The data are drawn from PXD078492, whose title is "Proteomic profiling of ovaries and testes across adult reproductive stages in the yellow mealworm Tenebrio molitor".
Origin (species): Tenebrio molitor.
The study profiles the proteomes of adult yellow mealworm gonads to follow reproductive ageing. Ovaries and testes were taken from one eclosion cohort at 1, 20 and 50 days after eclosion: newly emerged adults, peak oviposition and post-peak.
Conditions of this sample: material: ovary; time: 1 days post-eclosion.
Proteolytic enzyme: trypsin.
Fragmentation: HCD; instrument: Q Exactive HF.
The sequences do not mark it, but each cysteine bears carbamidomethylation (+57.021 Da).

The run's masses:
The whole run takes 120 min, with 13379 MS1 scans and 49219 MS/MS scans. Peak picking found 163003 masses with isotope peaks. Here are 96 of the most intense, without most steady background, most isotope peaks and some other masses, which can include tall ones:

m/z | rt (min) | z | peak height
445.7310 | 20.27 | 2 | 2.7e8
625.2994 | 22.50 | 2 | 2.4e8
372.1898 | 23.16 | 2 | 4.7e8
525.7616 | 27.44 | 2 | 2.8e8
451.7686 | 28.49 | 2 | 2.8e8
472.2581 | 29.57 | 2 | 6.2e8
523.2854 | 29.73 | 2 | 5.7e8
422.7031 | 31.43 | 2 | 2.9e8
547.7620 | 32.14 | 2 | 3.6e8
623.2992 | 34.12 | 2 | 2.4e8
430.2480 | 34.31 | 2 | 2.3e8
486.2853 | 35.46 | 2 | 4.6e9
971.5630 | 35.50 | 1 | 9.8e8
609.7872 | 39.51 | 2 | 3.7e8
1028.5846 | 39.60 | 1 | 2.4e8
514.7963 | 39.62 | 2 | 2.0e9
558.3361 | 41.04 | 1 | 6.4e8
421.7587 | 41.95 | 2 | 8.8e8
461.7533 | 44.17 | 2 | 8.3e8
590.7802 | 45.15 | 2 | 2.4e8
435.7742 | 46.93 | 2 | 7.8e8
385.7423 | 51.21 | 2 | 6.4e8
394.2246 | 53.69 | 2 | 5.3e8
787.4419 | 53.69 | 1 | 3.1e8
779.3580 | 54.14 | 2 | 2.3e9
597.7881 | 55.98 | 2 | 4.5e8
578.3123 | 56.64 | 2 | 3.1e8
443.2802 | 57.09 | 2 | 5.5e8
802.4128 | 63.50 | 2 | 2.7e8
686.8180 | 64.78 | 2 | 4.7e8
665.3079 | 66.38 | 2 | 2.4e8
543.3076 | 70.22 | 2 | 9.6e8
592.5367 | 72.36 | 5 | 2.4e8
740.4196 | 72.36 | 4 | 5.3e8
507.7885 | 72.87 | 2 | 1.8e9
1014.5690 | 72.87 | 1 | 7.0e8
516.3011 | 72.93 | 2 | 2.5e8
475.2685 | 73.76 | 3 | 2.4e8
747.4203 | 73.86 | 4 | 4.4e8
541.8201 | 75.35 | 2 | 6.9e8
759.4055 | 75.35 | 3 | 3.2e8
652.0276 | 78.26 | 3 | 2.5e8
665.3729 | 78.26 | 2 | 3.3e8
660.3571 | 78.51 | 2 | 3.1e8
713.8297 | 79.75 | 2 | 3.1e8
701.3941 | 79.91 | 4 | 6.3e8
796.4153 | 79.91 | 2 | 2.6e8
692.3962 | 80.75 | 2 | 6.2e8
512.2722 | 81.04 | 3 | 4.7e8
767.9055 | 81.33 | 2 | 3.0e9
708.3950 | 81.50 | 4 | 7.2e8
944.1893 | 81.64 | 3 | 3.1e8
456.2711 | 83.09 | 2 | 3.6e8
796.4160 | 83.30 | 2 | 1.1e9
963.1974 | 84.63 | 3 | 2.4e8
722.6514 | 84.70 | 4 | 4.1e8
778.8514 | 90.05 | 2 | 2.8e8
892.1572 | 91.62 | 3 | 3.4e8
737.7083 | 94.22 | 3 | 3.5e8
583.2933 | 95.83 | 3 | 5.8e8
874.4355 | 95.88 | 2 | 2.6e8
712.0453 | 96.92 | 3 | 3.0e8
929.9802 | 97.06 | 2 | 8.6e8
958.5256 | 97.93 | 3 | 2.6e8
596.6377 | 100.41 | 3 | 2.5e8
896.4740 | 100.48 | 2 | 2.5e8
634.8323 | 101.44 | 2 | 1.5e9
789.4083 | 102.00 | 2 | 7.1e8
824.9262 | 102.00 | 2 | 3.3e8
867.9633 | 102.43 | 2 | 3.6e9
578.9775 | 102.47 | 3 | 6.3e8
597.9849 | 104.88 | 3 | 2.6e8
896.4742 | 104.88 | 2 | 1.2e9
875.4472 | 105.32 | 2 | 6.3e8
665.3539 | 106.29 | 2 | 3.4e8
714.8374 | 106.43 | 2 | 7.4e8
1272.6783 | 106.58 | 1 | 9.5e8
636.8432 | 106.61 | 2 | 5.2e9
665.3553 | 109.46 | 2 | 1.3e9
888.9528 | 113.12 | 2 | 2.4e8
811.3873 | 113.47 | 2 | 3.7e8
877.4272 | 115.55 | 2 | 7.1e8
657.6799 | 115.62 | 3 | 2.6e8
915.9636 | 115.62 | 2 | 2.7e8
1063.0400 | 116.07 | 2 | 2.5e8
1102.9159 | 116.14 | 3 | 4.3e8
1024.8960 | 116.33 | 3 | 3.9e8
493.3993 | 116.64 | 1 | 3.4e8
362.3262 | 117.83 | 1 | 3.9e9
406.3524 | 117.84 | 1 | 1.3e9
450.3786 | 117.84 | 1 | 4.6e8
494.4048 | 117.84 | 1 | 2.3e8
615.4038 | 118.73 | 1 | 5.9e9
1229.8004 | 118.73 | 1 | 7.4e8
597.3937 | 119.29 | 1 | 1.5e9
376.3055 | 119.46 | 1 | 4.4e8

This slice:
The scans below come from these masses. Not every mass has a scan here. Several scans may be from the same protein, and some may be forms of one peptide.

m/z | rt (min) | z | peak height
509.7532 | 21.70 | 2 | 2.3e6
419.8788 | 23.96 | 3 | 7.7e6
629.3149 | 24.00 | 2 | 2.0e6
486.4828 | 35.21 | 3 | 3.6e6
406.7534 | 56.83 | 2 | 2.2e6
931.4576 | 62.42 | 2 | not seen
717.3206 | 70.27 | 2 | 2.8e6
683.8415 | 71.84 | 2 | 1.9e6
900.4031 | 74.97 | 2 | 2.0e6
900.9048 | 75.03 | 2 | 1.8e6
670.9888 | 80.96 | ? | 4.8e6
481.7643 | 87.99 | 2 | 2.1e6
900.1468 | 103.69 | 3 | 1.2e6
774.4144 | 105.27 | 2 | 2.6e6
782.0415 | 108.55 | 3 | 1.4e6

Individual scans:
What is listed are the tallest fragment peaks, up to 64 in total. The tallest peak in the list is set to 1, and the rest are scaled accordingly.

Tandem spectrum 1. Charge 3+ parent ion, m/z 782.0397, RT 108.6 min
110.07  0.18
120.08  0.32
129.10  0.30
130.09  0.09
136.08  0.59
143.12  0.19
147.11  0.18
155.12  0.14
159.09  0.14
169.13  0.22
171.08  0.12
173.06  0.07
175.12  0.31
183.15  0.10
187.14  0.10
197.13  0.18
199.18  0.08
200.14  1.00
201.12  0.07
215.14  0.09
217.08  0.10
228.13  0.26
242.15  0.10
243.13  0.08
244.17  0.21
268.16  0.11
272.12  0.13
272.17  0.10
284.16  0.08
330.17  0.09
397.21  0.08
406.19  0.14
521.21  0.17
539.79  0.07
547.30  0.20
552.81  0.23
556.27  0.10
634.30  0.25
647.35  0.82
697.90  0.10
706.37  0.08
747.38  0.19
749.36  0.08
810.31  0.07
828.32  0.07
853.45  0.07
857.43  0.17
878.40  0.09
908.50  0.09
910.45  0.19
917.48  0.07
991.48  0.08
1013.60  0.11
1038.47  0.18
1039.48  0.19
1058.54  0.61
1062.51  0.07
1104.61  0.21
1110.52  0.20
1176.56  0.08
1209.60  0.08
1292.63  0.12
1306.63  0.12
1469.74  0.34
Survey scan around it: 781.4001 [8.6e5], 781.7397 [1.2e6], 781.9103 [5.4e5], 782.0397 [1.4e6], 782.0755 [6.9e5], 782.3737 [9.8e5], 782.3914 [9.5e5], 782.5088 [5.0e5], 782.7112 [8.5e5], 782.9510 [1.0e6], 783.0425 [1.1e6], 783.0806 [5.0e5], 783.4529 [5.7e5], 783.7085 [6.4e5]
Peptide candidates:
1) LDNCHSTPIPVAEYLLDCAR (confident, 99%)
Fragment matches: 110.07 imm H | 136.08 imm Y | 175.12 y_1 | 201.12 a_2 | 268.16 int PVA | 397.21 int PVAE | 406.19 y_3 | 521.21 y_4 | 634.30 y_5 | 747.38 y_6 | 810.31 b_7-H2O | 828.32 b_7 | 910.45 y_7 | 1038.47 b_9 | 1039.48 y_8 | 1110.52 y_9 | 1209.60 y_10 | 1306.63 y_11

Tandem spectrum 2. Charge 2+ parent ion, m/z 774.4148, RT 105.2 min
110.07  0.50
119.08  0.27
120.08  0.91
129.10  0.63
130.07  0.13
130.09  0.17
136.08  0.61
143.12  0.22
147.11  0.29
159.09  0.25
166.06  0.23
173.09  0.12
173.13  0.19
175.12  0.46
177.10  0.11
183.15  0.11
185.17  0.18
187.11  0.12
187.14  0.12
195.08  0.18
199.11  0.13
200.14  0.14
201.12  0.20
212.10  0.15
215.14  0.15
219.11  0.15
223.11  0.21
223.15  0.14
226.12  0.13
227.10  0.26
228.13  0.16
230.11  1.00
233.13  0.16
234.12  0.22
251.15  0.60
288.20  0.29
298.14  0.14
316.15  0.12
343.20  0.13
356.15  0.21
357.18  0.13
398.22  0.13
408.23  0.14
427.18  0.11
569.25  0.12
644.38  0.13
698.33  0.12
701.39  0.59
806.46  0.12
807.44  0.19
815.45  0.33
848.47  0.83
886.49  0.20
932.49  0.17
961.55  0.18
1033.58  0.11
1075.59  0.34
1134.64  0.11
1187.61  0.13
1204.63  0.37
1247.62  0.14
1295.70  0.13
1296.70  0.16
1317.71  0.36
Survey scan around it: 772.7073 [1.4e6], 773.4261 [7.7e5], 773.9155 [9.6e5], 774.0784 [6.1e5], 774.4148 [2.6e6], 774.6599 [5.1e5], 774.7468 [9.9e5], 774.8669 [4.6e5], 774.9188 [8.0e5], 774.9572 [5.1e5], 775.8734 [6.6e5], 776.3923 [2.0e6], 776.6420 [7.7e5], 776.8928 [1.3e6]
Peptide candidates:
1) TQIENLFGGAVELR via the M+1 peak (confident, 99%)
Fragment matches: 120.08 imm F | 175.12 y_1 | 212.10 b_2-H2O | 228.13 int GAV | 230.11 b_2 | 288.20 y_2 | 343.20 b_3 | 569.25 b_5-NH3 | 644.38 y_6 | 701.39 y_7 | 848.47 y_8 | 961.55 y_9 | 1075.59 y_10 | 1187.61 y_11-NH3 | 1204.63 y_11 | 1317.71 y_12

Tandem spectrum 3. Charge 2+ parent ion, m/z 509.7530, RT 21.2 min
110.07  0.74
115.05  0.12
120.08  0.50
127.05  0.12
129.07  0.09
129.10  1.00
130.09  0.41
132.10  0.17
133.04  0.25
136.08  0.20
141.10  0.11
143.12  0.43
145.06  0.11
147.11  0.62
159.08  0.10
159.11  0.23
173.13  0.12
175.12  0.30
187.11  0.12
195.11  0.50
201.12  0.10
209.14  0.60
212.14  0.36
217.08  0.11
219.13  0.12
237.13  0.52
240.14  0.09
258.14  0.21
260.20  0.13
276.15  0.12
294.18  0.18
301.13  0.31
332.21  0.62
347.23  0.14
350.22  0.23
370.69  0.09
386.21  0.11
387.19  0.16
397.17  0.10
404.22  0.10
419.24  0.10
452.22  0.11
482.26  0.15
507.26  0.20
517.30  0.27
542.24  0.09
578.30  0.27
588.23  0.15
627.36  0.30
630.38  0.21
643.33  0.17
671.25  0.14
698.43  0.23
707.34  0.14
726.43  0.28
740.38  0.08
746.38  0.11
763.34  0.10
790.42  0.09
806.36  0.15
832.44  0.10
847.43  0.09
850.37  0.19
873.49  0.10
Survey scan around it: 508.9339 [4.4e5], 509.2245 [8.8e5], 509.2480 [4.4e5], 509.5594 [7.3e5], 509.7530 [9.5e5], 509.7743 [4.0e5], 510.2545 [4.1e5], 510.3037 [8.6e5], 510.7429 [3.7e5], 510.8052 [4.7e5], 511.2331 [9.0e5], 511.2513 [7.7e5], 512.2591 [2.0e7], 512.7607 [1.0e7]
Peptide candidates:
1) GGGGCLLQEK (confident, 99%)
Fragment matches: 115.05 b_2 | 129.10 y_1-H2O | 130.09 y_1-NH3 | 133.04 imm C(cam) | 147.11 y_1 | 258.14 y_2-H2O | 276.15 y_2 | 386.21 y_3-H2O | 387.19 y_3-NH3 | 404.22 y_3 | 517.30 y_4 | 630.38 y_5 | 790.42 y_6 | 847.43 y_7
Likely co-fragmented peptide: YHTSASGDEACSLK (3+), giving 260.20 y_2 | 301.13 b_2 | 347.23 y_3 | 507.26 y_4 | 578.30 y_5 | 707.34 y_6

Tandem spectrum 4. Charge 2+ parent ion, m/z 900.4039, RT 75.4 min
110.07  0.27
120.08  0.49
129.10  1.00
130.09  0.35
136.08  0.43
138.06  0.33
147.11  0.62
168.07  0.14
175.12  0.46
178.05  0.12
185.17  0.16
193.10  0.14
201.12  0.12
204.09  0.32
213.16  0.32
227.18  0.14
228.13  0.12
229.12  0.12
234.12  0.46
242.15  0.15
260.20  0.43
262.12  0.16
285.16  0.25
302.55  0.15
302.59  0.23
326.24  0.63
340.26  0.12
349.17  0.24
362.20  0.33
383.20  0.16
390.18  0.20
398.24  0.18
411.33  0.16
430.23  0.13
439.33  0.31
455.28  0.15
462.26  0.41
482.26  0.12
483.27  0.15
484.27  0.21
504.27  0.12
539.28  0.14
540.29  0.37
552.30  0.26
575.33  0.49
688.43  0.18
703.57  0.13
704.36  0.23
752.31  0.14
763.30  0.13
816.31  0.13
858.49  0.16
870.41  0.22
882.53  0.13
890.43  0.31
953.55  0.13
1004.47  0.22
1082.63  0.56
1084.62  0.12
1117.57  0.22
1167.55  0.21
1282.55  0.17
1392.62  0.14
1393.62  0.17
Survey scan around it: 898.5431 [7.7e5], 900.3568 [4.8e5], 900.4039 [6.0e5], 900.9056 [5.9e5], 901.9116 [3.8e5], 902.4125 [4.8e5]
Peptide candidates:
1) NFQQDYNWENVNTK (confident, 99%)
Fragment matches: 120.08 imm F | 129.10 y_1-H2O | 130.09 y_1-NH3 | 136.08 imm Y | 147.11 y_1 | 234.12 a_2 | 262.12 b_2 | 362.20 y_3 | 390.18 b_3 | 704.36 y_6 | 890.43 y_7 | 1004.47 y_8 | 1167.55 y_9 | 1282.55 y_10 | 1392.62 y_11-H2O | 1393.62 y_11-H2O isotope

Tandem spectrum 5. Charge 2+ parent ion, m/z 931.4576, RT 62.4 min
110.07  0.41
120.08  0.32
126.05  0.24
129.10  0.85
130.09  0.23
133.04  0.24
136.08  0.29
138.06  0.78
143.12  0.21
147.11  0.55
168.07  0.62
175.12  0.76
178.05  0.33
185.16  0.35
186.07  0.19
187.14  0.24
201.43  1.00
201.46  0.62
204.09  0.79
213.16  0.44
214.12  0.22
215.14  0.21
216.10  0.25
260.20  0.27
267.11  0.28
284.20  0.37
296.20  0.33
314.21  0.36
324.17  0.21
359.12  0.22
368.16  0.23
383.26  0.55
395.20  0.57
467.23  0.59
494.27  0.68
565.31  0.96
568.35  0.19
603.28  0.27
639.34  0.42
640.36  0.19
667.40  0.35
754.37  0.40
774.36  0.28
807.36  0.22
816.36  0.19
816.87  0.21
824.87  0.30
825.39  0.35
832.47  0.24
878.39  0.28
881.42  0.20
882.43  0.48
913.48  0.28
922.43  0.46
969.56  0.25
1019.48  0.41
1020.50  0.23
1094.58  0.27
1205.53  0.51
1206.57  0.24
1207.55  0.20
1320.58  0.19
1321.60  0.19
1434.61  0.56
Peptide candidates:
1) VLTLNDGEHQDSTLYR via the M+1 peak (confident, 99%)
Fragment matches: 110.07 imm H | 136.08 imm Y | 175.12 y_1 | 185.16 a_2 | 213.16 b_2 | 296.20 b_3-H2O | 314.21 b_3 | 603.28 y_10++ | 639.34 y_5 | 754.37 y_6 | 774.36 y_13++ | 816.36 y_14-NH3++ | 824.87 y_14++ | 825.39 b_8-NH3 | 881.42 y_15++ | 882.43 y_7 | 922.43 precursor-NH3++ | 1019.48 y_8 | 1205.53 b_11-NH3 | 1320.58 y_11 | 1434.61 y_12

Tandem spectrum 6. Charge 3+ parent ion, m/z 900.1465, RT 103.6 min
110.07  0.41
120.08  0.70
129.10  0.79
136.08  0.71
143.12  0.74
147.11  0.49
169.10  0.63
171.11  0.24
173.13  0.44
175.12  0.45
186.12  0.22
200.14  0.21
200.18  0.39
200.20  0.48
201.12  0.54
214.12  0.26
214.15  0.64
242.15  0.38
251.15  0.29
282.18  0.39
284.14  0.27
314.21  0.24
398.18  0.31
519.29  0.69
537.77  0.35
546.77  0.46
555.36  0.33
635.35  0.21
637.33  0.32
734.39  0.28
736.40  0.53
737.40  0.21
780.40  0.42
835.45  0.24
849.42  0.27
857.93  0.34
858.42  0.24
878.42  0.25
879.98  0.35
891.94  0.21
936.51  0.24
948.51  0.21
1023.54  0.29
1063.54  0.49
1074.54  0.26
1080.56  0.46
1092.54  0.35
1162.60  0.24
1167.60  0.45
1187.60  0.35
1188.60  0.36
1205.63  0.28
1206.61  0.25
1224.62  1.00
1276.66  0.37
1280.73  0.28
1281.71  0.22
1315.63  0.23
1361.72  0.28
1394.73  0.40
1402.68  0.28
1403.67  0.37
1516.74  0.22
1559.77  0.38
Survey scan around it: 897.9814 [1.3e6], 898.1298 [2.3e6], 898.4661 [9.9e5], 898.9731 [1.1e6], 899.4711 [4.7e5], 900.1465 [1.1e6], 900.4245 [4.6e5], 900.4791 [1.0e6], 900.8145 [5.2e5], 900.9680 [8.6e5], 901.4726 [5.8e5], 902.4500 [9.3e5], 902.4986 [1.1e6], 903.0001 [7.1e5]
Peptide candidates:
1) AVDLHVQNNTIVGIGSGSTVVYAVER (confident, 99%)
Fragment matches: 110.07 imm H | 136.08 imm Y | 143.12 a_2 | 171.11 b_2 | 173.13 int TV-CO | 175.12 y_1 | 201.12 int TV | 251.15 int LH | 314.21 int TIV | 537.77 b_10-H2O++ | 546.77 b_10++ | 635.35 b_6 | 637.33 y_5 | 736.40 y_6 | 936.51 y_8 | 1023.54 y_9 | 1063.54 y_10-NH3 | 1074.54 b_10-H2O | 1080.56 y_10 | 1092.54 b_10 | 1167.60 y_11 | 1187.60 b_11-H2O | 1188.60 b_11-NH3 | 1205.63 b_11 | 1206.61 y_12-H2O | 1224.62 y_12 | 1361.72 b_13 | 1394.73 y_14

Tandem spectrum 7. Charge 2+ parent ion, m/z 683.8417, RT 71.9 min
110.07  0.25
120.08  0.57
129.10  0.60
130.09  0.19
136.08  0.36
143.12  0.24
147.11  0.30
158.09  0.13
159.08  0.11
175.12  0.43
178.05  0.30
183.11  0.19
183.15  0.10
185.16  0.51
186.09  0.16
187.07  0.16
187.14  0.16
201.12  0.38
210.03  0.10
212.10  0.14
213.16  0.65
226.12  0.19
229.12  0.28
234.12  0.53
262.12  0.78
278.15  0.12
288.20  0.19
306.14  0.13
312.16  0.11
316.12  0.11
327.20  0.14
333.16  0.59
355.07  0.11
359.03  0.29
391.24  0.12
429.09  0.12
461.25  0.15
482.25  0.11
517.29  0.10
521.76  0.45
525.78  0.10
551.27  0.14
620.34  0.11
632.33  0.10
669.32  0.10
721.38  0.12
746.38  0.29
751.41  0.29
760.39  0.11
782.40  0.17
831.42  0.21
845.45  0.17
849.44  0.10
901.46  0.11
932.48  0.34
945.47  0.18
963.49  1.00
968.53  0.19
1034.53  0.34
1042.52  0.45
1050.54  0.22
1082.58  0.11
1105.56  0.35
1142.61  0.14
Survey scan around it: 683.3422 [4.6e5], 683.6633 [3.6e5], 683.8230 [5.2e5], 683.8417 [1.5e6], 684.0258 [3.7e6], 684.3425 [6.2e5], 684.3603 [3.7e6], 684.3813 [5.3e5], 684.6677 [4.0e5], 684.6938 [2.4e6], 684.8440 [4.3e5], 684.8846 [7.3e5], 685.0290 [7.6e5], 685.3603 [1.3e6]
Peptide candidates:
1) NFAAPDSNVYIR (confident, 99%)
Fragment matches: 120.08 imm F | 136.08 imm Y | 158.09 y_1-NH3 | 175.12 y_1 | 234.12 a_2 | 262.12 b_2 | 288.20 y_2 | 333.16 b_3 | 482.25 y_8++ | 751.41 y_6 | 963.49 y_8 | 1034.53 y_9 | 1105.56 y_10

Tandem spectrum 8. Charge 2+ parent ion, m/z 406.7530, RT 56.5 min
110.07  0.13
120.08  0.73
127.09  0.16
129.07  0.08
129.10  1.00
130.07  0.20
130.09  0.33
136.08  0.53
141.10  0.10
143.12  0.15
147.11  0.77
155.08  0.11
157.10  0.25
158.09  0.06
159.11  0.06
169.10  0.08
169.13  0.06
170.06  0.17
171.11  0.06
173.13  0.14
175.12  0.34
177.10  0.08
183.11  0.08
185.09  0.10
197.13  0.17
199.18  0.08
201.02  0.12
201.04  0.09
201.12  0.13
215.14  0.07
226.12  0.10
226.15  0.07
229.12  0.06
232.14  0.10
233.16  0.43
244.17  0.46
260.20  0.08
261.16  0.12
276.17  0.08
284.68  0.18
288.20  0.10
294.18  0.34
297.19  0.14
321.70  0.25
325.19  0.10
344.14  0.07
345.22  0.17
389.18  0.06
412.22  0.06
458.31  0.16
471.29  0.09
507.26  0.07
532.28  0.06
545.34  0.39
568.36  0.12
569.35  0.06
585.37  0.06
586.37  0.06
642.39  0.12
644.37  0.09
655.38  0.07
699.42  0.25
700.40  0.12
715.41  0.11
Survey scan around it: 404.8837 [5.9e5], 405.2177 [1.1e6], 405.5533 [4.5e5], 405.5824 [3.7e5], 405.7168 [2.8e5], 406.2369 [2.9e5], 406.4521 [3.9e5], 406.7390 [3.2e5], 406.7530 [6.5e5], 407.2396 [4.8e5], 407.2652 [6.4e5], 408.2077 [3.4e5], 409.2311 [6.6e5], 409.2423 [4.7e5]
Peptide candidates:
1) LGPSLLGR (confident, 98%)
Fragment matches: 143.12 a_2 | 158.09 y_1-NH3 | 171.11 b_2 | 175.12 y_1 | 232.14 y_2 | 321.70 y_6++ | 345.22 y_3 | 458.31 y_4 | 545.34 y_5 | 642.39 y_6 | 699.42 y_7

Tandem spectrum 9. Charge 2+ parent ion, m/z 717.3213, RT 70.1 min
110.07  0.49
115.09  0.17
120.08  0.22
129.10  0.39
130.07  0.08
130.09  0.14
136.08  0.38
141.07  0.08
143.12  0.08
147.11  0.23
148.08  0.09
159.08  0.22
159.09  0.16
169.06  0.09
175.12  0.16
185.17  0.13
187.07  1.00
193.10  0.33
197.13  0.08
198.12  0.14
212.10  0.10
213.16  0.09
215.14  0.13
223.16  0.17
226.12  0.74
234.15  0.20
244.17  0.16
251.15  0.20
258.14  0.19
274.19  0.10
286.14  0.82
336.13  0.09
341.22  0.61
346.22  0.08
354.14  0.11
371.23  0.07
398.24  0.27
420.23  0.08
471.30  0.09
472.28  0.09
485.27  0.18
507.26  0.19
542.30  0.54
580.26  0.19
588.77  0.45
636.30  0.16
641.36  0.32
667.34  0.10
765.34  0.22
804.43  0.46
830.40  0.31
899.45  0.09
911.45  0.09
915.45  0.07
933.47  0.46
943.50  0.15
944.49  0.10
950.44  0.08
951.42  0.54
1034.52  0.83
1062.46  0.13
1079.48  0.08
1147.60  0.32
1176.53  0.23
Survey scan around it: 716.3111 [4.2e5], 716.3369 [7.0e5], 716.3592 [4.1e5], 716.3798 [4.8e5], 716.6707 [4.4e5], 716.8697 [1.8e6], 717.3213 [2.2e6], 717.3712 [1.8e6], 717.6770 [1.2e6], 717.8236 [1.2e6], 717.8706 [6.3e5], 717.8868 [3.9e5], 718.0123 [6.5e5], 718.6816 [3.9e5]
Peptide candidates:
1) EGAPQWEESWSK (confident, 99%)
Fragment matches: 129.10 y_1-H2O | 130.09 y_1-NH3 | 147.11 y_1 | 159.08 a_2 | 159.09 imm W | 169.06 b_2-H2O | 187.07 b_2 | 226.12 int GAP | 234.15 y_2 | 420.23 y_3 | 507.26 y_4 | 580.26 y_9-NH3++ | 588.77 y_9++ | 636.30 y_5 | 765.34 y_6 | 951.42 y_7 | 1062.46 y_8-NH3 | 1079.48 y_8 | 1176.53 y_9

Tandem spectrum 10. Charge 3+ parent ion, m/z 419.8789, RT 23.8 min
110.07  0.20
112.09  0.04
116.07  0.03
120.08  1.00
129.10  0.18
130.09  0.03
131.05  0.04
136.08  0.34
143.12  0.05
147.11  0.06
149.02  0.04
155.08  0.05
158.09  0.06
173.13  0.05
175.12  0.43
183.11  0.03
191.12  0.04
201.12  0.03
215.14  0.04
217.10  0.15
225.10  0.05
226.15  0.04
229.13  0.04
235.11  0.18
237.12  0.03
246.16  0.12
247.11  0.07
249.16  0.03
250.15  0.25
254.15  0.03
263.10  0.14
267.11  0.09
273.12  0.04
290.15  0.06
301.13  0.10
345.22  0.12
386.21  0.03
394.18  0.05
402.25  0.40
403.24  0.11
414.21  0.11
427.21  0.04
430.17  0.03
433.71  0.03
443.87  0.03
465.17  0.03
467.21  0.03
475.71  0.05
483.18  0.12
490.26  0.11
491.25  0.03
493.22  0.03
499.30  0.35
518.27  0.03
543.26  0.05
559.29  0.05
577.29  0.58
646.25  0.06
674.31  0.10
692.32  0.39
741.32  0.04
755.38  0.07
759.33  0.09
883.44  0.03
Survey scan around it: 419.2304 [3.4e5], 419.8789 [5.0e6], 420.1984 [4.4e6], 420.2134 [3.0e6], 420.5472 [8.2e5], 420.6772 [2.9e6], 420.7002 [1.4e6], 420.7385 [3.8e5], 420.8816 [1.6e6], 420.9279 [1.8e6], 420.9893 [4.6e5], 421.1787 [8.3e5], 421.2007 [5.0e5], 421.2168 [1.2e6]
Peptide candidates:
1) LYHETDPGVAR (confident, 99%)
Fragment matches: 110.07 imm H | 112.09 imm R-NH3 | 136.08 imm Y | 158.09 y_1-NH3 | 175.12 y_1 | 229.13 y_2-NH3 | 246.16 y_2 | 249.16 a_2 | 250.15 y_5++ | 254.15 int PGV | 345.22 y_3 | 402.25 y_4 | 414.21 b_3 | 430.17 int YHE | 483.18 int HETD | 499.30 y_5 | 543.26 b_4 | 741.32 b_6-H2O | 759.33 b_6

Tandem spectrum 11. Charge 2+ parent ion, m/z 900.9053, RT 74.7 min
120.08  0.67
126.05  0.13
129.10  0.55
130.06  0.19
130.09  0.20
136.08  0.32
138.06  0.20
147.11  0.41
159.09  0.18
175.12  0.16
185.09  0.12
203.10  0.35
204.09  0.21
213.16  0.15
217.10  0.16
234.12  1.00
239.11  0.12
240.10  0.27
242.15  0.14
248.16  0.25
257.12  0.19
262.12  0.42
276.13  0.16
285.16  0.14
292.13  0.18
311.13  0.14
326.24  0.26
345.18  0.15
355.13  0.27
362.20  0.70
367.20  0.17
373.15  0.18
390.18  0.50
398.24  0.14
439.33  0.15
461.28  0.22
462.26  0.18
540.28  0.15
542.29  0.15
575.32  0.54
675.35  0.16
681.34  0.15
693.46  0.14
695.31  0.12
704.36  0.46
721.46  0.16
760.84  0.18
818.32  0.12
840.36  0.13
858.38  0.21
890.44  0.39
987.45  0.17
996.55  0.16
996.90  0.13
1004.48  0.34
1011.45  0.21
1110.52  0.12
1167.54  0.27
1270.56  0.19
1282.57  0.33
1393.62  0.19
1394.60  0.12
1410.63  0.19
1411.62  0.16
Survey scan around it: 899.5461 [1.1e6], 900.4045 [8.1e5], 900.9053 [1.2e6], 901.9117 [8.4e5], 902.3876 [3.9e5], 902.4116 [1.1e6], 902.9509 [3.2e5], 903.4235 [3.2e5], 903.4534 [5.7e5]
Peptide candidates:
1) NFQQDYNWENVNTK via the M+1 peak (confident, 99%)
Fragment matches: 120.08 imm F | 129.10 y_1-H2O | 130.09 y_1-NH3 | 136.08 imm Y | 147.11 y_1 | 159.09 imm W | 234.12 a_2 | 248.16 y_2 | 257.12 int QQ | 262.12 b_2 | 276.13 int FQ | 345.18 y_3-NH3 | 362.20 y_3 | 373.15 b_3-NH3 | 390.18 b_3 | 461.28 y_4 | 575.32 y_5 | 704.36 y_6 | 760.84 y_12-H2O++ | 890.44 y_7 | 987.45 y_8-NH3 | 1004.48 y_8 | 1167.54 y_9 | 1282.57 y_10 | 1410.63 y_11

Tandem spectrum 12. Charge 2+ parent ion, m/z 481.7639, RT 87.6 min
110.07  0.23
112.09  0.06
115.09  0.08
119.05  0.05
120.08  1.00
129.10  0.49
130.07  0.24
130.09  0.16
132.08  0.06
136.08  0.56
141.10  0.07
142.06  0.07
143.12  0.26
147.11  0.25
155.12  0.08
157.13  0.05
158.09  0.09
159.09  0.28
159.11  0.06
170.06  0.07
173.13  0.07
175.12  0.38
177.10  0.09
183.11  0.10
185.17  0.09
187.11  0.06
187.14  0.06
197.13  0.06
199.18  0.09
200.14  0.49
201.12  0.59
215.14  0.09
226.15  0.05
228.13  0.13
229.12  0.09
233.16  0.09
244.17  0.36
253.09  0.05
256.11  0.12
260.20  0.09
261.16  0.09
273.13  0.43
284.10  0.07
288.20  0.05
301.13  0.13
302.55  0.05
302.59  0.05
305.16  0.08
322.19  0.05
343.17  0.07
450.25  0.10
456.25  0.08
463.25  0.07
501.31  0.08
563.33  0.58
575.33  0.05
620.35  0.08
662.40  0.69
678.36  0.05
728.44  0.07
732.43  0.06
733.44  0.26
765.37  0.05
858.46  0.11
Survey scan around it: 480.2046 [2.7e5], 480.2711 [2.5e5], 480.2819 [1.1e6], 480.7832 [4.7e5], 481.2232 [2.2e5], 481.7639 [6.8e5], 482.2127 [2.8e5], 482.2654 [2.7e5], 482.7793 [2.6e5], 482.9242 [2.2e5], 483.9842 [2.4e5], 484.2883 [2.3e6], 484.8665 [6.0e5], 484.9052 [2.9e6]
Peptide candidates:
1) NWVLQFR (confident, 99%)
Fragment matches: 112.09 imm R-NH3 | 120.08 imm F | 158.09 y_1-NH3 | 159.09 imm W | 175.12 y_1 | 273.13 a_2 | 284.10 b_2-NH3 | 301.13 b_2 | 305.16 y_2-NH3 | 322.19 y_2 | 450.25 y_3 | 563.33 y_4 | 662.40 y_5

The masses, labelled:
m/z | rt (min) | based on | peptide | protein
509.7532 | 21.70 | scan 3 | GGGGCLLQEK | ribose-5-phosphate isomerase (A0A8J6HBB4)
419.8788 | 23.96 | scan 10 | LYHETDPGVAR | ribose-5-phosphate isomerase (A0A8J6HBB4)
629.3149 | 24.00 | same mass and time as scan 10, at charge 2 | LYHETDPGVAR | ribose-5-phosphate isomerase (A0A8J6HBB4)
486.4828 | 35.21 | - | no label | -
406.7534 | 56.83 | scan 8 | LGPSLLGR | Glycogen debranching enzyme (A0A8J6H676)
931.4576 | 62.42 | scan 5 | VLTLNDGEHQDSTLYR via the M+1 peak | Glycogen debranching enzyme (A0A8J6H676)
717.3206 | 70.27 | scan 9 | EGAPQWEESWSK | ribose-5-phosphate isomerase (A0A8J6HBB4)
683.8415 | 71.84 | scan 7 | NFAAPDSNVYIR | Glycogen debranching enzyme (A0A8J6H676)
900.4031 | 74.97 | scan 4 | NFQQDYNWENVNTK | ribose-5-phosphate isomerase (A0A8J6HBB4)
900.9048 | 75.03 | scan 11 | NFQQDYNWENVNTK via the M+1 peak | ribose-5-phosphate isomerase (A0A8J6HBB4)
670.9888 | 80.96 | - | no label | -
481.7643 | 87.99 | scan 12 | NWVLQFR | Glycogen debranching enzyme (A0A8J6H676)
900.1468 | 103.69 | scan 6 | AVDLHVQNNTIVGIGSGSTVVYAVER | ribose-5-phosphate isomerase (A0A8J6HBB4)
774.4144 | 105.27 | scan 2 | TQIENLFGGAVELR via the M+1 peak | ribose-5-phosphate isomerase (A0A8J6HBB4)
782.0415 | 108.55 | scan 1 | LDNCHSTPIPVAEYLLDCAR | Glycogen debranching enzyme (A0A8J6H676)

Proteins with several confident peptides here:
- Scans 1, 5, 7, 8 and 12: 5 peptides of Glycogen debranching enzyme (GEV33_014174, A0A8J6H676). These scans cover residues 505-520, 524-538, 974-985 and 1029-1048 of its 3134 residues.
- Scans 2, 3, 4, 6, 9, 10 and 11: 6 peptides of ribose-5-phosphate isomerase (GEV33_011142, A0A8J6HBB4). These scans cover residues 21-32, 93-103, 203-228, 288-297, 341-354 and 376-389 of its 1456 residues.